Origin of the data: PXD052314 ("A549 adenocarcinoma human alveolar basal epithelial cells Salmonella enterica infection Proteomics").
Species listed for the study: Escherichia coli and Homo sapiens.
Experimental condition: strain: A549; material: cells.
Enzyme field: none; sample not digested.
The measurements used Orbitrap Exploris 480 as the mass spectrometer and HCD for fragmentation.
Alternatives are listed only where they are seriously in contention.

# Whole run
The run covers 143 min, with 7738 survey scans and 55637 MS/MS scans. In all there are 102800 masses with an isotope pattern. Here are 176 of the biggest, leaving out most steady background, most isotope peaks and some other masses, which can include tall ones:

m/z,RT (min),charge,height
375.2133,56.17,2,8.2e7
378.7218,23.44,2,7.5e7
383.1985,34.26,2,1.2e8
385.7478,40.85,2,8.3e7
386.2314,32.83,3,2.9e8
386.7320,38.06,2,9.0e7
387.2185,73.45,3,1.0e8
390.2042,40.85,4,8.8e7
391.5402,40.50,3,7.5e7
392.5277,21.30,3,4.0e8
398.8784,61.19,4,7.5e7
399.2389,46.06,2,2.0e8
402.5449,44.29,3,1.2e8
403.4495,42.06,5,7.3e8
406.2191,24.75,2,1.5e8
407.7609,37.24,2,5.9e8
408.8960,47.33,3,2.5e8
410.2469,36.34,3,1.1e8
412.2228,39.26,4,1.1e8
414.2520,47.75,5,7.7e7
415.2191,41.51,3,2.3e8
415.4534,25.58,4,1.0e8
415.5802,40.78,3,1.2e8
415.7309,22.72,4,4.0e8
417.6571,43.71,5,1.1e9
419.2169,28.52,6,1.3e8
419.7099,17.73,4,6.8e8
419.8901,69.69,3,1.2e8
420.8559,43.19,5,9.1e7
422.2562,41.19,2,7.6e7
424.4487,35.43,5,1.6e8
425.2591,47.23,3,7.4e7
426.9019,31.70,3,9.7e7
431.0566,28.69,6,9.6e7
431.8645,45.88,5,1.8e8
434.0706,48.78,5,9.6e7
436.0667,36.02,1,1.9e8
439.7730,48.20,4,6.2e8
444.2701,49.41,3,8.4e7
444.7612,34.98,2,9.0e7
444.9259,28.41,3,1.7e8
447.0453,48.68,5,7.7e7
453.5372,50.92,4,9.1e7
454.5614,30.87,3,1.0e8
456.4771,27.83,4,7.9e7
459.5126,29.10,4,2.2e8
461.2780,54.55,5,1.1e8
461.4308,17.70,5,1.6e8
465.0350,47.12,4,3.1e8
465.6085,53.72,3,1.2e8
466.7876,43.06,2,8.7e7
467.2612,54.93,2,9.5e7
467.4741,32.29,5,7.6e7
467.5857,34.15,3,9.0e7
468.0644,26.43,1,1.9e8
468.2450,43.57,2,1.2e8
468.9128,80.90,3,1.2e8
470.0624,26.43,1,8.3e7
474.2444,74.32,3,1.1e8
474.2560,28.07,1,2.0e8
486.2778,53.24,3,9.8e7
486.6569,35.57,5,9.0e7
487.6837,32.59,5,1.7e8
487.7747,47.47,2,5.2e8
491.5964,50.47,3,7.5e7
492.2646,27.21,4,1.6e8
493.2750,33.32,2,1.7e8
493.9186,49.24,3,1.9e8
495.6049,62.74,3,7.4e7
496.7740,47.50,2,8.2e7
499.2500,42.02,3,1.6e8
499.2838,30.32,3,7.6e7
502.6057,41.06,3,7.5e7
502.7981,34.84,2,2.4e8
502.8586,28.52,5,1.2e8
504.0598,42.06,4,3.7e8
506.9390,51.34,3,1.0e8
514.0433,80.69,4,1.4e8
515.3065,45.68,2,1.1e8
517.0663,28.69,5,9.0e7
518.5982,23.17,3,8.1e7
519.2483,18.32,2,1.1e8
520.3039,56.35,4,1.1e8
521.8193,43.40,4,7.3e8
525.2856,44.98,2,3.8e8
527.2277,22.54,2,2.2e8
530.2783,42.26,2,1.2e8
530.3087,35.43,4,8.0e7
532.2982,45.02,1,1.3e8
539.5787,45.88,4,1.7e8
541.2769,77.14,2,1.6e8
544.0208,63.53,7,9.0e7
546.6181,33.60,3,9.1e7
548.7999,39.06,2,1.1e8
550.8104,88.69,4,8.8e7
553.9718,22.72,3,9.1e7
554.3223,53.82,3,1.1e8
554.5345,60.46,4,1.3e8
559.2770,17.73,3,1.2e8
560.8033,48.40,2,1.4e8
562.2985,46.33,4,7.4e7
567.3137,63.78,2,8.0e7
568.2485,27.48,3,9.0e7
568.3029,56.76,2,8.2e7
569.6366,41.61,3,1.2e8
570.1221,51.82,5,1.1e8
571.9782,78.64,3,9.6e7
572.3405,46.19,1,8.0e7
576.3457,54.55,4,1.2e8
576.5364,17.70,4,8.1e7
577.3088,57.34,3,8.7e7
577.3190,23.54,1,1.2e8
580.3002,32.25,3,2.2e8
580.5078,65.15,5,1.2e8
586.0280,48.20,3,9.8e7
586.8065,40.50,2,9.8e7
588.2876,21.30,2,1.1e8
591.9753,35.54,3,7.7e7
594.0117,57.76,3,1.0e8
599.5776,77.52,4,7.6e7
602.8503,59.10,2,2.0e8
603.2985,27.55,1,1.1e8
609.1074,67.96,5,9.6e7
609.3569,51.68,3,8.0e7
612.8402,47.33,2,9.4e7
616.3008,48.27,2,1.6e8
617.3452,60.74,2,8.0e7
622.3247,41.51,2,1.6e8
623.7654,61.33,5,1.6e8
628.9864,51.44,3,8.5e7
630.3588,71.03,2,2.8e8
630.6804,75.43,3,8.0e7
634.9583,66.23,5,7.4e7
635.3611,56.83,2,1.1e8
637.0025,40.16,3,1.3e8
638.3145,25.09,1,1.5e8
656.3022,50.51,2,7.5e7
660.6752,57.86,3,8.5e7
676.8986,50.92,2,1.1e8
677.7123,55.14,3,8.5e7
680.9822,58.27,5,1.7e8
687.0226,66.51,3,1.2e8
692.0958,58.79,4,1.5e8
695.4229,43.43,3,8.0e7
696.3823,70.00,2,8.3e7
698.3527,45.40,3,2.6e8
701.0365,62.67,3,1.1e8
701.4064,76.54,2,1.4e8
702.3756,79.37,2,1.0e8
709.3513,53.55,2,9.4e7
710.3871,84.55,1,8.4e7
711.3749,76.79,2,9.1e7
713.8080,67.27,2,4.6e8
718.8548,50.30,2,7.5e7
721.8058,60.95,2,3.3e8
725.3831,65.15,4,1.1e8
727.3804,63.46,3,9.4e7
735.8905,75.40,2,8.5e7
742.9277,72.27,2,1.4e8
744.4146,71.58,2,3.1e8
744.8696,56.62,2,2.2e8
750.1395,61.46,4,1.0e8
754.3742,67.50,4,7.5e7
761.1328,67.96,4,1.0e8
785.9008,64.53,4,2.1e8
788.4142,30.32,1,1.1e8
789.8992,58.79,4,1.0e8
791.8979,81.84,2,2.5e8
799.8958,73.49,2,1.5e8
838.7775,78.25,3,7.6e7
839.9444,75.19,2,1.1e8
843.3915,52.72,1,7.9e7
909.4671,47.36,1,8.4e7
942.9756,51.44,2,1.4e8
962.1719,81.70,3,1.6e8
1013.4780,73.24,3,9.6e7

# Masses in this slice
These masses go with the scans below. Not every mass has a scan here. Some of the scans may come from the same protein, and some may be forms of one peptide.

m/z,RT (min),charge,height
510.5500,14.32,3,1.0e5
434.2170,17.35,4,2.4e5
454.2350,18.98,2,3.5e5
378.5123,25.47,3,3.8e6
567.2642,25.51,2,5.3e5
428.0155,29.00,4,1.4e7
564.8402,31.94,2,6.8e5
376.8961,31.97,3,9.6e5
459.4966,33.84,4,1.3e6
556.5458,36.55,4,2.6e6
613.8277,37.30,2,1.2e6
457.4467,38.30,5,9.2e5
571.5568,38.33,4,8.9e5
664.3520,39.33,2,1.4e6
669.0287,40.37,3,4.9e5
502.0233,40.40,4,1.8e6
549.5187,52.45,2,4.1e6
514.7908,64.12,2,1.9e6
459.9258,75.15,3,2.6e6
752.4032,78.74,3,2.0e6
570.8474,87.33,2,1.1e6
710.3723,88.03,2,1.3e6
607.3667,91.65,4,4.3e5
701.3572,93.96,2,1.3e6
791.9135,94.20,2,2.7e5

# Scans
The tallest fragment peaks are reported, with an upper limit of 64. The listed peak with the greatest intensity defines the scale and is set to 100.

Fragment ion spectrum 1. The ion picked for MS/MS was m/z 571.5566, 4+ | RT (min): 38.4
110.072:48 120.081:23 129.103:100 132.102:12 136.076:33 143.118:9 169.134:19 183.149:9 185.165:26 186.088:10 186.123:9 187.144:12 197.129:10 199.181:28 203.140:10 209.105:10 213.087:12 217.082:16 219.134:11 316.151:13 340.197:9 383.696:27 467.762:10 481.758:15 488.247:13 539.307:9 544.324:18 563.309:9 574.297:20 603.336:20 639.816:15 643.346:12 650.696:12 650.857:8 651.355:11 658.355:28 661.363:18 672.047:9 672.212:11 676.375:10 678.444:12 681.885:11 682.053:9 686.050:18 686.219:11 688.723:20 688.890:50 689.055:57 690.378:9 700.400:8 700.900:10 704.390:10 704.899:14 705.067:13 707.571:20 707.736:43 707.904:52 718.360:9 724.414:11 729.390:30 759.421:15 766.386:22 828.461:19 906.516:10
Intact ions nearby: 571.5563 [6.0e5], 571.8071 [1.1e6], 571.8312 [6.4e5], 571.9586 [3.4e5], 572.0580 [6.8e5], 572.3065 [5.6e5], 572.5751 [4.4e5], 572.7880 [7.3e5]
Top candidate: AGKKEHDPVGQMVNNPKIHLA [0.90]
Source protein: Exportin-2 (CSE1L, P55060)
Fragment annotation: imm(H) = 110.07 | b3-H2O++ = 120.08 | y2 = 203.14 | y3 = 340.20 | b7++ = 383.70 | b9++ = 481.76 | b11++ = 574.30 | b12++ = 639.82 | b6 = 651.36 | y12++ = 661.36 | y14++ = 759.42 | b7 = 766.39 | y8 = 906.52

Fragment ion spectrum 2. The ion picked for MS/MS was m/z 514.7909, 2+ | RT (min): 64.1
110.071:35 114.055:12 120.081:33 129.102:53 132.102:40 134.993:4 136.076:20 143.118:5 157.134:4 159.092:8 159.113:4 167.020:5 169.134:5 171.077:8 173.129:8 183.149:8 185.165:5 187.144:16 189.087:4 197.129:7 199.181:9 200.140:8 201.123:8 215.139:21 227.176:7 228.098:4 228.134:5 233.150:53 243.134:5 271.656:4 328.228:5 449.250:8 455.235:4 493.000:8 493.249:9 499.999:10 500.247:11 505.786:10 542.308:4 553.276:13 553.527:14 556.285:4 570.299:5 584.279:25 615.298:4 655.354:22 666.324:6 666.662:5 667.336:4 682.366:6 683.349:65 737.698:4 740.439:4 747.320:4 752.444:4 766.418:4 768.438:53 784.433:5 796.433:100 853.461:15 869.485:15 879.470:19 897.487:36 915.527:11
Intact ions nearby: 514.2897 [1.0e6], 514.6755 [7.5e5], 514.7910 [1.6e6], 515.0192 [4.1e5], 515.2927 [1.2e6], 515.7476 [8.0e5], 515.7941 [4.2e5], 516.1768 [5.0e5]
Top candidate: (ac)-AGGAREVLTL [0.99]
Source protein: Protein misato homolog 1 (MSTO1, Q9BUK6)
Fragment annotation: b1 = 114.06 | y1 = 132.10 | b2 = 171.08 | y2-H2O = 215.14 | b3 = 228.10 | y2 = 233.15 | y3-H2O = 328.23 | b5 = 455.24 | precursor-H2O++ = 505.79 | a6 = 556.29 | b6 = 584.28 | a7 = 655.35 | b7-NH3 = 666.32 | b7 = 683.35 | a8 = 768.44 | b8 = 796.43 | a9 = 869.49 | b9-H2O = 879.47 | b9 = 897.49 | y9 = 915.53

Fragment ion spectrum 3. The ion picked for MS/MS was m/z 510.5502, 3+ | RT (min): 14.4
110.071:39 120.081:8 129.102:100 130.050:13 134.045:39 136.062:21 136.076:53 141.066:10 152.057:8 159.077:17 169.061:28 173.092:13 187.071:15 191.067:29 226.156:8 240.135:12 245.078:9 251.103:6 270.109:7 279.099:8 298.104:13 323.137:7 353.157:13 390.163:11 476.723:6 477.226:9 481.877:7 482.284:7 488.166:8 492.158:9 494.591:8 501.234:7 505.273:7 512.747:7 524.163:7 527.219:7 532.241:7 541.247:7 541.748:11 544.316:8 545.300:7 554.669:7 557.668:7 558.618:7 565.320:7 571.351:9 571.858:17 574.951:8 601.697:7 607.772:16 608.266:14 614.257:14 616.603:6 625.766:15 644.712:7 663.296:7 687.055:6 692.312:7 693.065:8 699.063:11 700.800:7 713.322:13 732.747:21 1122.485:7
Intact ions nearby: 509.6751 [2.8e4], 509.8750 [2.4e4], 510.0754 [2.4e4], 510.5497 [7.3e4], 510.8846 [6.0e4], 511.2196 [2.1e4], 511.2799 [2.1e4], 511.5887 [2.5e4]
Top candidate: EGEDEEKVSHQAGD [0.99]
Source protein: Major vault protein (MVP, Q14764)
Fragment annotation: imm(H) = 110.07 | y1 = 134.05 | a2 = 159.08 | b2-H2O = 169.06 | b2 = 187.07 | y2 = 191.07 | b3-H2O = 298.10 | SHQ internal = 353.16 | y4 = 390.16 | y9-H2O++ = 476.72 | y9-NH3++ = 477.23 | y5 = 527.22 | y10-H2O++ = 541.25 | y10-NH3++ = 541.75 | y11++ = 607.77 | y6 = 614.26 | b11-H2O++ = 625.77 | y13++ = 700.80 | y7 = 713.32 | b10-H2O = 1122.49

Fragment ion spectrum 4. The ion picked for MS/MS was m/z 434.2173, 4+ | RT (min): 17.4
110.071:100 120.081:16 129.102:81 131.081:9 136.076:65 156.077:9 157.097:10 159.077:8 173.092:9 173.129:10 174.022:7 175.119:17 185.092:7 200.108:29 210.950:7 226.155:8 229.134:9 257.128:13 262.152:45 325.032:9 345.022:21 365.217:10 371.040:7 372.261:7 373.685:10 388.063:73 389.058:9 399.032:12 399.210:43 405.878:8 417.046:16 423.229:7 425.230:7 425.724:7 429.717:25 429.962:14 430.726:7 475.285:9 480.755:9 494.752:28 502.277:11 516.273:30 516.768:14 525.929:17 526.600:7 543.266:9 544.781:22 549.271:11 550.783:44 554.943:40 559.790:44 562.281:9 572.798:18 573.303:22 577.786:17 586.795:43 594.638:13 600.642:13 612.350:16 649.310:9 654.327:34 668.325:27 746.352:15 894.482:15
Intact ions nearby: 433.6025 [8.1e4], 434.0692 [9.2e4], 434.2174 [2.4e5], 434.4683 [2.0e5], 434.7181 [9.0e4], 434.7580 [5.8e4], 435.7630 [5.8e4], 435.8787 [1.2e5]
Top candidate: ASGFRSRPEPSYHSR [0.99]
Source protein: Protein Smaug homolog 2 (SAMD4B, Q5PRF9)
Fragment annotation: imm(H) = 110.07 | imm(F) = 120.08 | a2 = 131.08 | imm(Y) = 136.08 | PS-CO internal = 157.10 | b2 = 159.08 | y1 = 175.12 | PS internal = 185.09 | y3++ = 200.11 | y2 = 262.15 | y6++ = 373.69 | y3 = 399.21 | precursor-H2O++++ = 429.72 | precursor-NH3++++ = 429.96 | b9++ = 494.75 | y13+++ = 525.93 | y14+++ = 554.94 | y4 = 562.28 | b11-H2O++ = 577.79 | b11++ = 586.80 | y5 = 649.31 | b12++ = 668.33 | y6 = 746.35

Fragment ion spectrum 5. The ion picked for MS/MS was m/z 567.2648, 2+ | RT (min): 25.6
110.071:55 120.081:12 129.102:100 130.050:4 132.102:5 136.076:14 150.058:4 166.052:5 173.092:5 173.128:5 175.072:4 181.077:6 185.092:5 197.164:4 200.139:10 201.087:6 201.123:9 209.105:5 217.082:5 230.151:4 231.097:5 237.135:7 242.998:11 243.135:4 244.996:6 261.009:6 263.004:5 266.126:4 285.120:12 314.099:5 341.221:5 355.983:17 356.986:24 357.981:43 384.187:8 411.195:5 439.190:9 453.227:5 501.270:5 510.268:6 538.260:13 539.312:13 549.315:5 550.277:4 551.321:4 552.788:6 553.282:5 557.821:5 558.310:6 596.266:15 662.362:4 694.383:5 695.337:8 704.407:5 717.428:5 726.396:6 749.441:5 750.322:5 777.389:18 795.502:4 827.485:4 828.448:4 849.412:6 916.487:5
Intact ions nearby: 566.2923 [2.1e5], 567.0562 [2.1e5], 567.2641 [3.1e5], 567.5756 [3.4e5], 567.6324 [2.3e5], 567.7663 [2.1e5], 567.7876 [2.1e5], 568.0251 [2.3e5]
Top candidate: TEAHVPDVHE [0.98]
Source protein: Major vault protein (MVP, Q14764)
Fragment annotation: imm(H) = 110.07 | y1-H2O = 130.05 | b2 = 231.10 | y2 = 285.12 | y3 = 384.19 | a4 = 411.20 | b4 = 439.19 | a5 = 510.27 | b5 = 538.26 | y5 = 596.27 | y6 = 695.34 | b8 = 849.41

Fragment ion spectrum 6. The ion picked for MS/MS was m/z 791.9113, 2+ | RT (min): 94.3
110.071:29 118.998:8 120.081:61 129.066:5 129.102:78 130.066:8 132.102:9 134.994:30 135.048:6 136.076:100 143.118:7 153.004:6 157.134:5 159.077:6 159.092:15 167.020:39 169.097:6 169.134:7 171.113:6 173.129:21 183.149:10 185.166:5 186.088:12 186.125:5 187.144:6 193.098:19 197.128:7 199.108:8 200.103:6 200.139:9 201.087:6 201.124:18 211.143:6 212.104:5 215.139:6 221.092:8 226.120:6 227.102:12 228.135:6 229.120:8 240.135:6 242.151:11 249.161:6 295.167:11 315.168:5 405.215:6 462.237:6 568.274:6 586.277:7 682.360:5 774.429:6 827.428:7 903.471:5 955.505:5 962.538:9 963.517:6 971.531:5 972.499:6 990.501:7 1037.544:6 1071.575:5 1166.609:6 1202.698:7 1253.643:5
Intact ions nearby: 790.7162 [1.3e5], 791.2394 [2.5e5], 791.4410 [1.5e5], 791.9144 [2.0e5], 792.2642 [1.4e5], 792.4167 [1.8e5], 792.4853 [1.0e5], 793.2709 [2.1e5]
Top candidate: SLNAEALQYLQGYL [0.99]
Source protein: Exportin-2 (CSE1L, P55060)
Fragment annotation: y1 = 132.10 | imm(Y) = 136.08 | a2 = 173.13 | b2 = 201.12 | y2 = 295.17 | b3 = 315.17 | LQY internal = 405.22 | y4-H2O = 462.24 | b6-H2O = 568.27 | b6 = 586.28 | b8 = 827.43 | b9 = 990.50

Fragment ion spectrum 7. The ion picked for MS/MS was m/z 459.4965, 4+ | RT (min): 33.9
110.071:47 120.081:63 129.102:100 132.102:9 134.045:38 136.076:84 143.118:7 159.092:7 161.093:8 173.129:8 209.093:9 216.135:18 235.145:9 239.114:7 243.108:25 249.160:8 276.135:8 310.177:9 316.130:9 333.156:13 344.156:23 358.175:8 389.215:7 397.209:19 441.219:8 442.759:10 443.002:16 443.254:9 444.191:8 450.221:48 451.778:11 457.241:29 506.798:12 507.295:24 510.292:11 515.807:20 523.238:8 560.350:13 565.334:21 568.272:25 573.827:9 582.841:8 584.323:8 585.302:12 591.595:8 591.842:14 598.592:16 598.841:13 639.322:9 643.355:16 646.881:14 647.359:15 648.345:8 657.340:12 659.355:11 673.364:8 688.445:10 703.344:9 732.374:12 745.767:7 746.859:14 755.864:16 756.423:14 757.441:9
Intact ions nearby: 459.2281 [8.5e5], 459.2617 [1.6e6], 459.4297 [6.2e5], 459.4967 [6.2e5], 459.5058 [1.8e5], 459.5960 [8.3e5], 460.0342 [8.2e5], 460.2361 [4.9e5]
Top candidate: ENEGIYVQDVKTGKVR [0.90]
Source protein: Major vault protein (MVP, Q14764)
Fragment annotation: imm(Y) = 136.08 | y8-NH3++ = 443.25 | y8++ = 451.78 | y9-H2O++ = 506.80 | y9-NH3++ = 507.30 | y9++ = 515.81 | y5 = 560.35 | y10++ = 565.33 | y11++ = 646.88 | y6 = 688.45

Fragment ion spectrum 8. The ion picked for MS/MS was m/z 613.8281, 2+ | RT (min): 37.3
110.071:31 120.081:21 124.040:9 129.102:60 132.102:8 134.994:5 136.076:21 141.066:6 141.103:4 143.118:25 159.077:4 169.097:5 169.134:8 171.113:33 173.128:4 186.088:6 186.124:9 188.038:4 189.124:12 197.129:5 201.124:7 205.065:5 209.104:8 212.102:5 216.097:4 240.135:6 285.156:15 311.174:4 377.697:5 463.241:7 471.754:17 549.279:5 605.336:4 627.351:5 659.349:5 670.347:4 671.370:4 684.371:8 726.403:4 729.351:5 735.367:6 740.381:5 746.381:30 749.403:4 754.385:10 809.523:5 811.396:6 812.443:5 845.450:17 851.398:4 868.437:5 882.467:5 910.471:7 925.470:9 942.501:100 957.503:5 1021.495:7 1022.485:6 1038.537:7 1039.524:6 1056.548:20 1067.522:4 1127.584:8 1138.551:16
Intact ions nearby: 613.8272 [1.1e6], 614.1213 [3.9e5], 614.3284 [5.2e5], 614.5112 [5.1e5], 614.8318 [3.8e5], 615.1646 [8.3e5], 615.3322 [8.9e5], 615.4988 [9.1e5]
Top candidate: VANPVSRDAQGL [0.99]
Source protein: Major vault protein (MVP, Q14764)
Fragment annotation: y1 = 132.10 | a2 = 143.12 | PV-CO internal = 169.13 | b2 = 171.11 | AN internal = 186.09 | y2 = 189.12 | PV internal = 197.13 | NP internal = 212.10 | b3 = 285.16 | NPV internal = 311.17 | y9-NH3++ = 463.24 | y9++ = 471.75 | y6 = 659.35 | y7-NH3 = 729.35 | y7 = 746.38 | y8 = 845.45 | b9 = 910.47 | y9-NH3 = 925.47 | y9 = 942.50 | b10 = 1038.54 | y10-NH3 = 1039.52 | y10 = 1056.55 | y11 = 1127.58

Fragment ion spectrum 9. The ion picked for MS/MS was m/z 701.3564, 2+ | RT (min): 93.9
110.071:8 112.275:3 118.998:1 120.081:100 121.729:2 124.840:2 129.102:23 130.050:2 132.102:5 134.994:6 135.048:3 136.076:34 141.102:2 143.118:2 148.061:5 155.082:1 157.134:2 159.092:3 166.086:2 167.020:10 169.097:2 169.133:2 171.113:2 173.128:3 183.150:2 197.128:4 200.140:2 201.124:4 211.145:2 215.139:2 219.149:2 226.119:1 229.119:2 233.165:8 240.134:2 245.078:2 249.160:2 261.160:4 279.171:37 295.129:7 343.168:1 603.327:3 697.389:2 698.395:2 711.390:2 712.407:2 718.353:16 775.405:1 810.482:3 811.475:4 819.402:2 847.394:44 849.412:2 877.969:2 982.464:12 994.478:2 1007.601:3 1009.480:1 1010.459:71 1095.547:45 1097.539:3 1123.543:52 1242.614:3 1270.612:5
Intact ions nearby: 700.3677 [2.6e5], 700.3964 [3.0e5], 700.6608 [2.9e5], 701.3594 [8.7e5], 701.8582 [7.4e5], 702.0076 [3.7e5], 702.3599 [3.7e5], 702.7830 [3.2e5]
Top candidate: ARDFLDEYIFL [0.99]
Source protein: ATP-dependent RNA helicase DDX3X (DDX3X, O00571) (or a close relative)
Fragment annotation: imm(F) = 120.08 | y1 = 132.10 | imm(Y) = 136.08 | LD-CO internal = 201.12 | LD internal = 229.12 | DE internal = 245.08 | y2-H2O = 261.16 | y2 = 279.17 | b5 = 603.33 | b6 = 718.35 | a7 = 819.40 | b7 = 847.39 | a8 = 982.46 | b8 = 1010.46 | a9 = 1095.55 | b9 = 1123.54 | a10 = 1242.61 | b10 = 1270.61

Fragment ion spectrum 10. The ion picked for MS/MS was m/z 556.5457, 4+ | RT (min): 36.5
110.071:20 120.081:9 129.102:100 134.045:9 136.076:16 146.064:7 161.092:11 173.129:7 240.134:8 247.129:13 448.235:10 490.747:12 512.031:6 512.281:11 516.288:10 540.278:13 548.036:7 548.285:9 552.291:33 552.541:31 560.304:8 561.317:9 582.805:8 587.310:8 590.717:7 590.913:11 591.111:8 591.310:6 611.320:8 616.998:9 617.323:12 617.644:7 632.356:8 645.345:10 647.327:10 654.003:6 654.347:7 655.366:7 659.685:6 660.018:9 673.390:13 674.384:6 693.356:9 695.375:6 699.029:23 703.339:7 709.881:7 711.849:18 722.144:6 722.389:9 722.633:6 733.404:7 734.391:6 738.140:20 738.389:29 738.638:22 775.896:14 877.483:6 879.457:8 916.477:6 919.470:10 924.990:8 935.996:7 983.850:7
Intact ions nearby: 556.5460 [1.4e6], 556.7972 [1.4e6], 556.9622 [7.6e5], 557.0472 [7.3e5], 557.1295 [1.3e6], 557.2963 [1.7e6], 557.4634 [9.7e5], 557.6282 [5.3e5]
Top candidate: KGSLSSLKEEGGLYRDKQLD [0.99]
Source protein: Protein misato homolog 1 (MSTO1, Q9BUK6)
Fragment annotation: y1 = 134.05 | imm(Y) = 136.08 | y2 = 247.13 | LYRD internal = 548.29 | precursor-NH3++++ = 552.29 | precursor-NH3++++ iso1 = 552.54 | b6 = 560.30 | y10++ = 582.81 | b12++ = 587.31 | b17+++ = 617.00 | y11++ = 647.33 | b18+++ = 659.69 | b18+++ iso1 = 660.02 | b7 = 673.39 | y19+++ = 699.03 | y12-NH3++ = 703.34 | y12++ = 711.85 | y13++ = 775.90 | b17-NH3++ = 916.48 | y16++ = 919.47 | b17++ = 924.99
Likely also present: AM(ox)KAVENSSTAIGIRC [z=3] - y4 = 448.24 | y5 = 561.32 | y6 = 632.36 | y7 = 733.40

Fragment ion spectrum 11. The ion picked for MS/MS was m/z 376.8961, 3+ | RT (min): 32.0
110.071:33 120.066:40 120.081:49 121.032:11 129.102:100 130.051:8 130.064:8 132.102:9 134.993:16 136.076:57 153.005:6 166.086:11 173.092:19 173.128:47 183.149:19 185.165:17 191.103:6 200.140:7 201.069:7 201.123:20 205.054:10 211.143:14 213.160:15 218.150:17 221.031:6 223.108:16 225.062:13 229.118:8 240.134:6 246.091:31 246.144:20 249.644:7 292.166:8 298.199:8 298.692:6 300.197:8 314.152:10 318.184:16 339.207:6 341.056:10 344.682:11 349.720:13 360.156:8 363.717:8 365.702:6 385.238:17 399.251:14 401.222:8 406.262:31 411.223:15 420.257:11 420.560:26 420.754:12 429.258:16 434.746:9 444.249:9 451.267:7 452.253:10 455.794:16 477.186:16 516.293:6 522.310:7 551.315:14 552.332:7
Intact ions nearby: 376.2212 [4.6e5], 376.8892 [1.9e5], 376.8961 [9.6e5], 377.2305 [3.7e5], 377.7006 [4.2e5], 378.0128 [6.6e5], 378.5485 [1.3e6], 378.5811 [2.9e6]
Top candidate: RSGKSPILVAT [0.90]
Source protein: ATP-dependent RNA helicase DDX3X (DDX3X, O00571) (or a close relative)
Fragment annotation: y1 = 120.07 | y2-H2O = 173.09 | y2 = 191.10 | b5-H2O++ = 249.64 | b7++ = 363.72 | b8++ = 420.26 | b4 = 429.26 | b5 = 516.29

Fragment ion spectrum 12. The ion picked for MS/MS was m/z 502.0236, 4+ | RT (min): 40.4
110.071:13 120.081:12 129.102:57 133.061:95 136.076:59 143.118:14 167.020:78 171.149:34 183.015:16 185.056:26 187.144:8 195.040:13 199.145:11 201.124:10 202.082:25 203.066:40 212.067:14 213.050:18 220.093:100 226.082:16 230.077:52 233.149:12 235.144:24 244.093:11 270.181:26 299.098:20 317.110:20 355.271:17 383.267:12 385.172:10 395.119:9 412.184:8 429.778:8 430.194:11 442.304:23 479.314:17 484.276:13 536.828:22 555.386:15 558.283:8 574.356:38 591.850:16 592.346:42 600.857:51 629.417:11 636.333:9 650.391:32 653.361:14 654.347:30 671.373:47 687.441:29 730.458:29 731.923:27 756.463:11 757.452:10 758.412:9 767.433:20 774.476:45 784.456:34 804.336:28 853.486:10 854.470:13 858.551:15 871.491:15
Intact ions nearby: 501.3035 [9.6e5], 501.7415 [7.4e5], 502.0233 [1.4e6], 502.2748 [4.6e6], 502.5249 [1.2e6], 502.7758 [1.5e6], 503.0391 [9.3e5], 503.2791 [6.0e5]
Relative to scan 7, this peptide measures about 170.11 Da heavier. Shifted by that mass, divided by the ion's charge: that scan's y5 to 730.46 (y7 here), y6 to 858.55 (y8 here), y8++ to 536.83 (y10++ here), y9++ to 600.86 (y11++ here), y10++ to 650.39 (y12++ here).
Top candidate: ENEGIYVQDVKTGKVRAV [0.99]
Source protein: Major vault protein (MVP, Q14764)
Fragment annotation: imm(Y) = 136.08 | b2-H2O = 226.08 | b2 = 244.09 | y8++ = 429.78 | y9++ = 479.31 | y10++ = 536.83 | y11-H2O++ = 591.85 | y11-NH3++ = 592.35 | y11++ = 600.86 | y12++ = 650.39 | y7 = 730.46 | y13++ = 731.92 | y8 = 858.55

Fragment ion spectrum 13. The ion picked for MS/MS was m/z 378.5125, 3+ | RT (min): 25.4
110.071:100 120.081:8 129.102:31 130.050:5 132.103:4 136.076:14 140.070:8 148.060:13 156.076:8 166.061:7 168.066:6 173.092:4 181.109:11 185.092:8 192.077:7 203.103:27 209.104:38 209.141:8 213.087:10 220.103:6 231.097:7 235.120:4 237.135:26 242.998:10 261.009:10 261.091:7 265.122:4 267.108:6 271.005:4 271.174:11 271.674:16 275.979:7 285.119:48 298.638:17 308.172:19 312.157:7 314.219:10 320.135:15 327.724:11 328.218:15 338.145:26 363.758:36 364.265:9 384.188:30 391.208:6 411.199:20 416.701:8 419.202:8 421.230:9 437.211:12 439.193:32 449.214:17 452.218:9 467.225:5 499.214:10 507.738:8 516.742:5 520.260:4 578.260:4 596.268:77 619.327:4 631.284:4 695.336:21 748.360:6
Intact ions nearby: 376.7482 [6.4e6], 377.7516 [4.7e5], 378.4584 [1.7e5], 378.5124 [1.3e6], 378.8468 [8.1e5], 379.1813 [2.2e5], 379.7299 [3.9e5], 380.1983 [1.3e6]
The same neutral mass as scan 5, in a different charge state and at about the same time. Shared peaks include that scan's b2, b4, y2, y3, y5 and y6.
Top candidate: TEAHVPDVHE [0.99]
Source protein: Major vault protein (MVP, Q14764)
Fragment annotation: imm(H) = 110.07 | y1-H2O = 130.05 | y1 = 148.06 | AH-CO internal = 181.11 | a2 = 203.10 | AH internal = 209.10 | HV-CO internal = 209.14 | b2-H2O = 213.09 | b4++ = 220.10 | b2 = 231.10 | HV internal = 237.14 | y2-H2O = 267.11 | y2 = 285.12 | y5++ = 298.64 | AHV internal = 308.17 | VPD internal = 312.16 | EAH-H2O internal = 320.14 | EAH internal = 338.15 | y3 = 384.19 | a4 = 411.20 | y7++ = 416.70 | b4 = 439.19 | HVPD internal = 449.21 | y8++ = 452.22 | y4 = 499.21 | y9-H2O++ = 507.74 | y9++ = 516.74 | y5-H2O = 578.26 | y5 = 596.27 | y6 = 695.34

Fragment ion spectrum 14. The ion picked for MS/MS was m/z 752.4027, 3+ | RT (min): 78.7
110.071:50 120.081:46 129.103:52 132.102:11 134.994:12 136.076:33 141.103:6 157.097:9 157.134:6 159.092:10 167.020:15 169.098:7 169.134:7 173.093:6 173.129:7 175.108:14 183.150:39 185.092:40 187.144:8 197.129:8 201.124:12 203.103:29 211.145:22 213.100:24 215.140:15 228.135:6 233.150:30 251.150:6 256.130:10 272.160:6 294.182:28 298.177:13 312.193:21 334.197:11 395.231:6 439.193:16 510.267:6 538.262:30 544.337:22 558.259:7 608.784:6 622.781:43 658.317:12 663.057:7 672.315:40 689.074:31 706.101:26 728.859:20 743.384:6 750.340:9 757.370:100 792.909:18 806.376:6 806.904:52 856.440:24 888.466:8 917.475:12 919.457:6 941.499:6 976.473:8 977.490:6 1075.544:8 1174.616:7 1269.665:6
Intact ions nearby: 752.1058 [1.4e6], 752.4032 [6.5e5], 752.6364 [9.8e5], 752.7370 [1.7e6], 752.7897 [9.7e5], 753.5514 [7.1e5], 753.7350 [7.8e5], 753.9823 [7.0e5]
Top candidate: TEAHVPDVHEEVLGVVPITTL [0.99]
Source protein: Major vault protein (MVP, Q14764)
Fragment annotation: imm(H) = 110.07 | GV-CO internal = 129.10 | y1 = 132.10 | GV internal = 157.10 | VP-CO internal = 169.13 | PI-CO internal = 183.15 | VP internal = 197.13 | a2 = 203.10 | PI internal = 211.15 | y2-H2O = 215.14 | y2 = 233.15 | PIT-H2O internal = 294.18 | PIT internal = 312.19 | y3 = 334.20 | b4 = 439.19 | a5 = 510.27 | b5 = 538.26 | y5 = 544.34 | b10++ = 558.26 | b11++ = 622.78 | b12++ = 672.32 | b13++ = 728.86 | b7 = 750.34 | b14++ = 757.37 | b15++ = 806.90 | b16++ = 856.44

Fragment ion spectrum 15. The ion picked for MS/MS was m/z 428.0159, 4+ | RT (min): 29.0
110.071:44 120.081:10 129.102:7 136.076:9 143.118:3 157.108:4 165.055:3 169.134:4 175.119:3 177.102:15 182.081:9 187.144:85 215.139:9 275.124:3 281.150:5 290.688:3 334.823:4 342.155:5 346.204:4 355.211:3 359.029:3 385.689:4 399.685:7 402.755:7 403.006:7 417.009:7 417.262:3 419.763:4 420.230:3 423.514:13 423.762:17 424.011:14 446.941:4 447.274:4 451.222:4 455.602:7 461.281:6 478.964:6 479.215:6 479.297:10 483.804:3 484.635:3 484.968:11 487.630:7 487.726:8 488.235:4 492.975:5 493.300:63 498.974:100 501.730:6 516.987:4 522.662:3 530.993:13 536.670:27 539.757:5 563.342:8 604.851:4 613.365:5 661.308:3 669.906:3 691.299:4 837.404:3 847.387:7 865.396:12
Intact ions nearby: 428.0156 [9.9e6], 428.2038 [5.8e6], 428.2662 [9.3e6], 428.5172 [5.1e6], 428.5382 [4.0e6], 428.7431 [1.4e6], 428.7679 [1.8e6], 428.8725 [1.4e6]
Top candidate: TIIRQNQALRLRAR [0.75]
Source protein: Major vault protein (MVP, Q14764), if the peptide is right
Fragment annotation: y1-H2O = 157.11 | y1 = 175.12 | a2 = 187.14 | b2 = 215.14 | y13++++ = 402.76 | y13++++ iso1 = 403.01 | precursor-H2O++++ = 423.51 | precursor-NH3++++ = 423.76 | precursor-NH3++++ iso1 = 424.01 | y11+++ = 461.28 | y8-NH3++ = 483.80 | y12+++ = 498.97 | y13+++ = 536.67 | y10-NH3++ = 604.85 | y10++ = 613.37

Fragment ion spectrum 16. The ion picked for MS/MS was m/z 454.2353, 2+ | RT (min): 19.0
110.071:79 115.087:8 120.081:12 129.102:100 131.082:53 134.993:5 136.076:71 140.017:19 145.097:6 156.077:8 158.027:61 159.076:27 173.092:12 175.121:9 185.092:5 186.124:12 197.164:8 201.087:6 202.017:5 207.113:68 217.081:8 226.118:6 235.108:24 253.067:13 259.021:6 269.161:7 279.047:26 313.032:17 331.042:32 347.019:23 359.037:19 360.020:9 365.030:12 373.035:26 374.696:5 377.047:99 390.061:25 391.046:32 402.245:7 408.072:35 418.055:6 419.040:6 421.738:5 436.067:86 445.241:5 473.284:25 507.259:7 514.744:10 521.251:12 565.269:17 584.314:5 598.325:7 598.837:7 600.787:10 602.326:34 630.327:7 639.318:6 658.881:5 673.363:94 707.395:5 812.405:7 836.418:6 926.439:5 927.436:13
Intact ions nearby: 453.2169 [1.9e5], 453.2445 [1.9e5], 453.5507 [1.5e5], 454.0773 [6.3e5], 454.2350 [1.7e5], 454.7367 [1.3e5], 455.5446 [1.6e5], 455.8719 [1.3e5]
Top candidate: AYAEAVQR [0.99]
Source protein: E3 ubiquitin-protein ligase HECTD3 (HECTD3, Q5T447)
Fragment annotation: imm(Y) = 136.08 | y1 = 175.12 | a2 = 207.11 | b2 = 235.11 | y3 = 402.25 | y4 = 473.28 | y5-H2O = 584.31 | y5 = 602.33 | y6 = 673.36

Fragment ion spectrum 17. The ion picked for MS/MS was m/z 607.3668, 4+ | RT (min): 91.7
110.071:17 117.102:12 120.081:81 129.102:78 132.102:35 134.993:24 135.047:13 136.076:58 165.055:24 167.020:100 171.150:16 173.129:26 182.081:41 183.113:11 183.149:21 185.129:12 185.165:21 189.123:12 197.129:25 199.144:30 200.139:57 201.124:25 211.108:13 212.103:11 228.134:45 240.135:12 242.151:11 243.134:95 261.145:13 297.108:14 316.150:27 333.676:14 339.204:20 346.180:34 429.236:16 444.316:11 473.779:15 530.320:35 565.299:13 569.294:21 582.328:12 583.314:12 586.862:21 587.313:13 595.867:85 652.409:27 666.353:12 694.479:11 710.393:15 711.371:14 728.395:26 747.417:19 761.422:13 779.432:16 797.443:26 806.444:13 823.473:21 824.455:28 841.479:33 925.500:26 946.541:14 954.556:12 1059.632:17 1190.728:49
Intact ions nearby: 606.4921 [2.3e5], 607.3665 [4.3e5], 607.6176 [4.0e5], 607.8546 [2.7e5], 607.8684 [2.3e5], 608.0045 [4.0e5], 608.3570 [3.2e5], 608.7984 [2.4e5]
Top candidate: EKDITPLQVVLPNTALHLKALL [0.90]
Source protein: Major vault protein (MVP, Q14764)
Fragment annotation: imm(H) = 110.07 | y1 = 132.10 | b2-H2O = 240.14 | b6-H2O++ = 333.68 | PLQ internal = 339.20 | y4 = 444.32 | b5-H2O = 569.29 | y11-H2O++ = 586.86 | y11++ = 595.87 | y12++ = 652.41 | b6-H2O = 666.35 | b7-H2O = 779.43 | b7 = 797.44 | b8 = 925.50 | y11 = 1190.73

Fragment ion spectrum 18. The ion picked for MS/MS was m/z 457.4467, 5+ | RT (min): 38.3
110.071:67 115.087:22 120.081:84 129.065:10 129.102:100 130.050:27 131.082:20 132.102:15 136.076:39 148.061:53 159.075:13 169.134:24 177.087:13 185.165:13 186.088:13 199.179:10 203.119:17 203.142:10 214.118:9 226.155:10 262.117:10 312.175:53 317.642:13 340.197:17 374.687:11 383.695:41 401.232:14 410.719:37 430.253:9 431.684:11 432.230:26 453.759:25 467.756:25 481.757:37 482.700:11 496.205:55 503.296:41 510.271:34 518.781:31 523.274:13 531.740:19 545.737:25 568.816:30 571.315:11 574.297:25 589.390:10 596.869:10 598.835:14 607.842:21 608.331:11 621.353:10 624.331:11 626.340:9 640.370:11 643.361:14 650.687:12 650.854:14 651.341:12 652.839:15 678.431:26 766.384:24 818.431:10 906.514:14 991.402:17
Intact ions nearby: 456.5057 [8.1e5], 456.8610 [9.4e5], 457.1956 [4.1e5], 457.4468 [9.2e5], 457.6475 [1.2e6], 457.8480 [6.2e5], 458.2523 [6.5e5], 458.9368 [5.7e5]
Same neutral mass as scan 1, in a different charge state and at about the same time. Recurring here: scan 1's b7, b7++, b9++, b11++, y2, y3 and y8.
Top candidate: AGKKEHDPVGQMVNNPKIHLA [0.99]
Source protein: Exportin-2 (CSE1L, P55060)
Fragment annotation: imm(H) = 110.07 | b3-H2O++ = 120.08 | b2 = 129.07 | y2 = 203.14 | y3 = 340.20 | b7-H2O++ = 374.69 | b7++ = 383.70 | y8++ = 453.76 | b9++ = 481.76 | y9++ = 503.30 | b10++ = 510.27 | y10++ = 568.82 | b11++ = 574.30 | y11-NH3++ = 624.33 | y12-NH3++ = 652.84 | y6 = 678.43 | b7 = 766.38 | y8 = 906.51

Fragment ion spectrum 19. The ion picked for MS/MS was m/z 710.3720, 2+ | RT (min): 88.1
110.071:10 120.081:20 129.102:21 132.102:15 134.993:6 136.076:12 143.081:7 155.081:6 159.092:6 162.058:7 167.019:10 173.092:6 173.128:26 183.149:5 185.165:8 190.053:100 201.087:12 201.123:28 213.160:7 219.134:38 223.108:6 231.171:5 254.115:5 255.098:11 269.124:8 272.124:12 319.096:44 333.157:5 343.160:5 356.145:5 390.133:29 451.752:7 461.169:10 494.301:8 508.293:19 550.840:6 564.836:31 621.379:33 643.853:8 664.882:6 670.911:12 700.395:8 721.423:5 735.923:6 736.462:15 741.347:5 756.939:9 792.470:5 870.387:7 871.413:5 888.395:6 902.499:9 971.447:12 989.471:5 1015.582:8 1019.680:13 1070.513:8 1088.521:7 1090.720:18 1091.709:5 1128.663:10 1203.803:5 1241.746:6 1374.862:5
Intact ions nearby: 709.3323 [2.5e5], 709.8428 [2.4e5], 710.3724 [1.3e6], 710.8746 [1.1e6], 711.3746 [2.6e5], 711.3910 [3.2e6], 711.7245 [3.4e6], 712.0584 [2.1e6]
Top candidate: SLGPEEQFTVLSL [0.99]
Source protein: Major vault protein (MVP, Q14764)
Fragment annotation: imm(F) = 120.08 | y1 = 132.10 | a2 = 173.13 | b2 = 201.12 | y2 = 219.13 | PEE internal = 356.15 | b7 = 741.35 | b8-H2O = 870.39 | b8 = 888.40 | b9-H2O = 971.45 | b9 = 989.47 | b10-H2O = 1070.51 | b10 = 1088.52

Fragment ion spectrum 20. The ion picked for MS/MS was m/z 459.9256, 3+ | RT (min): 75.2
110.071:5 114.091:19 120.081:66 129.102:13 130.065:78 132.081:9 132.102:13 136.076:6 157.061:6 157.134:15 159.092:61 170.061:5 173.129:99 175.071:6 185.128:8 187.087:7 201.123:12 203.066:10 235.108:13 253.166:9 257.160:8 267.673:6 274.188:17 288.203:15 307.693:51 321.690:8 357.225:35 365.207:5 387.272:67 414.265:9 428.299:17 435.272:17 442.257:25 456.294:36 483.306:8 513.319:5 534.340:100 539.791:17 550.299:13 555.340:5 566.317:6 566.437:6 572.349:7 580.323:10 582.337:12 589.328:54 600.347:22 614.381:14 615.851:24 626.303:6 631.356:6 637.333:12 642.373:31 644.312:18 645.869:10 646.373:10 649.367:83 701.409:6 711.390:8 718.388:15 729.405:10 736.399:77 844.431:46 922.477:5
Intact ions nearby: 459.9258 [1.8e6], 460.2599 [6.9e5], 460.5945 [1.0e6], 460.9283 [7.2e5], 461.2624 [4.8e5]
Top candidate: SIRVWSDFLRV [0.99]
Source protein: Protein misato homolog 1 (MSTO1, Q9BUK6)
Fragment annotation: imm(F) = 120.08 | imm(W) = 159.09 | a2 = 173.13 | SD-CO internal = 175.07 | b2 = 201.12 | SD internal = 203.07 | y2-NH3 = 257.16 | y4++ = 267.67 | y2 = 274.19 | b5++ = 321.69 | b3 = 357.23 | b6++ = 365.21 | y3 = 387.27 | a4 = 428.30 | RVW internal = 442.26 | b4 = 456.29 | y4 = 534.34 | IRVW internal = 555.34 | y9-H2O++ = 580.32 | y9++ = 589.33 | a5 = 614.38 | y5-H2O = 631.36 | b5 = 642.37 | y10++ = 645.87 | y10++ iso1 = 646.37 | y5 = 649.37 | a6 = 701.41 | b6-H2O = 711.39 | y6-H2O = 718.39 | b6 = 729.41 | y6 = 736.40 | b7 = 844.43 | y7 = 922.48

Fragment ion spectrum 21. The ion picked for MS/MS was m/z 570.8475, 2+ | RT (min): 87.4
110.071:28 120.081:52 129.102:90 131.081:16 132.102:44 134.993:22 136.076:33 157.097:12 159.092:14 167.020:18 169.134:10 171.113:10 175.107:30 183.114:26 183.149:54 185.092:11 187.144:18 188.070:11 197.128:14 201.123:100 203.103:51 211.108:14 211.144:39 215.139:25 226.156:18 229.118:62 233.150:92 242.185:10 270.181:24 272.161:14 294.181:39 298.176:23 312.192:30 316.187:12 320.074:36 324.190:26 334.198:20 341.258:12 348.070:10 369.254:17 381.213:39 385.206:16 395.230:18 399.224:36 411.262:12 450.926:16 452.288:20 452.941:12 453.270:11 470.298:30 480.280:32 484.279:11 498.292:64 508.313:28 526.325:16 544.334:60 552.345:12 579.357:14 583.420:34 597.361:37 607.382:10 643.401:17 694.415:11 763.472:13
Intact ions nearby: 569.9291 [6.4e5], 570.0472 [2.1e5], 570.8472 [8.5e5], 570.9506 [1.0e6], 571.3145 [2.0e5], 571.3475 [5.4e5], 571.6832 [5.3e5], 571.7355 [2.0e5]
Relative to scan 14, the neutral mass is about 1114.51 Da lighter. Recurring here: scan 14's y1, y2, y3 and y5.
Top candidate: EVLGVVPITTL [0.99]
Source protein: Major vault protein (MVP, Q14764)
Fragment annotation: GV-CO internal = 129.10 | y1 = 132.10 | GV internal = 157.10 | VP-CO internal = 169.13 | LG internal = 171.11 | TT-CO internal = 175.11 | PI-CO internal = 183.15 | TT-H2O internal = 185.09 | VP internal = 197.13 | a2 = 201.12 | TT internal = 203.10 | b2-H2O = 211.11 | PI internal = 211.14 | y2-H2O = 215.14 | b2 = 229.12 | y2 = 233.15 | VLG internal = 270.18 | PIT-H2O internal = 294.18 | PIT internal = 312.19 | y3-H2O = 316.19 | b3-H2O = 324.19 | y3 = 334.20 | b4-H2O = 381.21 | b4 = 399.22 | VPIT internal = 411.26 | a5 = 470.30 | b5-H2O = 480.28 | b5 = 498.29 | y5-H2O = 526.33 | y5 = 544.33 | b6 = 597.36 | y6 = 643.40 | b7 = 694.42

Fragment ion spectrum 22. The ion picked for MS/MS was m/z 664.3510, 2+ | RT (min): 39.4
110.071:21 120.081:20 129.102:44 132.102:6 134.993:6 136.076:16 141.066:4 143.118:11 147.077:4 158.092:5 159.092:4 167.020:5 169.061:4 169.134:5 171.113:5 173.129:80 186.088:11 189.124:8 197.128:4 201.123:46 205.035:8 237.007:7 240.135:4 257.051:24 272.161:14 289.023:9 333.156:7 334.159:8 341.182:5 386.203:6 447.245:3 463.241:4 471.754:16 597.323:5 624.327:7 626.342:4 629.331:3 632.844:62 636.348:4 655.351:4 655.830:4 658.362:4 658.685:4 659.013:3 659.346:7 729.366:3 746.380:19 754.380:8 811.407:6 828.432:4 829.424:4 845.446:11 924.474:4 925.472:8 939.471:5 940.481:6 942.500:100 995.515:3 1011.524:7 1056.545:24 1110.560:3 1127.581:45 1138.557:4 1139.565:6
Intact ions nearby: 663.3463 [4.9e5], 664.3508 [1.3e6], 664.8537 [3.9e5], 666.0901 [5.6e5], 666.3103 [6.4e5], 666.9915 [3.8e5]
Against scan 8, the neutral mass is about 101.05 Da heavier. The peaks in common include that scan's y2, y6, y7, y8, y9, y9++, y10 and y11. Moved by the same mass: that scan's b2 to 272.16 (b3 here), b3 to 386.20 (b4 here), b9 to 1011.52 (b10 here).
Top candidate: TVANPVSRDAQGL [0.99]
Source protein: Major vault protein (MVP, Q14764)
Fragment annotation: y1 = 132.10 | AN-CO internal = 158.09 | PV-CO internal = 169.13 | y2-H2O = 171.11 | a2 = 173.13 | AN internal = 186.09 | y2 = 189.12 | PV internal = 197.13 | b2 = 201.12 | b3 = 272.16 | b4 = 386.20 | y9-NH3++ = 463.24 | y9++ = 471.75 | precursor-H2O++ = 655.35 | y6 = 659.35 | y7 = 746.38 | y8 = 845.45 | y9-NH3 = 925.47 | b9 = 940.48 | y9 = 942.50 | b10 = 1011.52 | y10 = 1056.55 | y11-NH3 = 1110.56 | y11 = 1127.58

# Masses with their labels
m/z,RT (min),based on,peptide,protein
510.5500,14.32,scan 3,EGEDEEKVSHQAGD,MVP
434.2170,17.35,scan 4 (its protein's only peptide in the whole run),ASGFRSRPEPSYHSR,SAMD4B (rests on one peptide)
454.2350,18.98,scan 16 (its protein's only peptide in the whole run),AYAEAVQR,HECTD3 (rests on one peptide)
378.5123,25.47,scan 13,TEAHVPDVHE,MVP
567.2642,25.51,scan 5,TEAHVPDVHE,MVP
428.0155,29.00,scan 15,TIIRQNQALRLRAR (uncertain),"MVP, if the peptide is right"
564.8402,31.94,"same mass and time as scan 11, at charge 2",RSGKSPILVAT,DDX3X (or a close relative)
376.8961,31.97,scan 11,RSGKSPILVAT,DDX3X (or a close relative)
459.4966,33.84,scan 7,ENEGIYVQDVKTGKVR,MVP
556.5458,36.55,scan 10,KGSLSSLKEEGGLYRDKQLD,MSTO1
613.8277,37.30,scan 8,VANPVSRDAQGL,MVP
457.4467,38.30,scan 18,AGKKEHDPVGQMVNNPKIHLA,CSE1L
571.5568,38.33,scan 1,AGKKEHDPVGQMVNNPKIHLA,CSE1L
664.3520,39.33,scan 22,TVANPVSRDAQGL,MVP
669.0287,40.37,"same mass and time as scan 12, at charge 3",ENEGIYVQDVKTGKVRAV,MVP
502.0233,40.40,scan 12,ENEGIYVQDVKTGKVRAV,MVP
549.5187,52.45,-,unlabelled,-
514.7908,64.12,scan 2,(ac)-AGGAREVLTL,MSTO1
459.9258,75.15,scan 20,SIRVWSDFLRV,MSTO1
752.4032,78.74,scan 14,TEAHVPDVHEEVLGVVPITTL,MVP
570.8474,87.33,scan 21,EVLGVVPITTL,MVP
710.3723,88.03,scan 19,SLGPEEQFTVLSL,MVP
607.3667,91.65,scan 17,EKDITPLQVVLPNTALHLKALL,MVP
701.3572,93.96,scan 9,ARDFLDEYIFL,DDX3X (or a close relative)
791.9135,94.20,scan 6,SLNAEALQYLQGYL,CSE1L

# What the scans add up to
- Scans 1, 6 and 18: 2 peptides of Exportin-2 (CSE1L, P55060). These scans cover residues 909-929 and 950-963 of its 971 residues.
- Scans 2, 10 and 20: 3 peptides of Protein misato homolog 1 (MSTO1, Q9BUK6). These scans cover residues 2-11, 73-92 and 160-170 of its 570 residues.
- Scans 3, 5, 7, 8, 12, 13, 14, 17, 19, 21 and 22: 10 peptides of Major vault protein (MVP, Q14764). These scans cover residues 60-72, 106-127, 256-276, 342-355, 384-401 and 488-500 of its 893 residues. Scan 15 may belong here too.
- Scans 9 and 11: 2 peptides of ATP-dependent RNA helicase DDX3X (DDX3X, O00571). These scans cover residues 393-403 and 488-498 of its 662 residues. Each could also come from a close relative.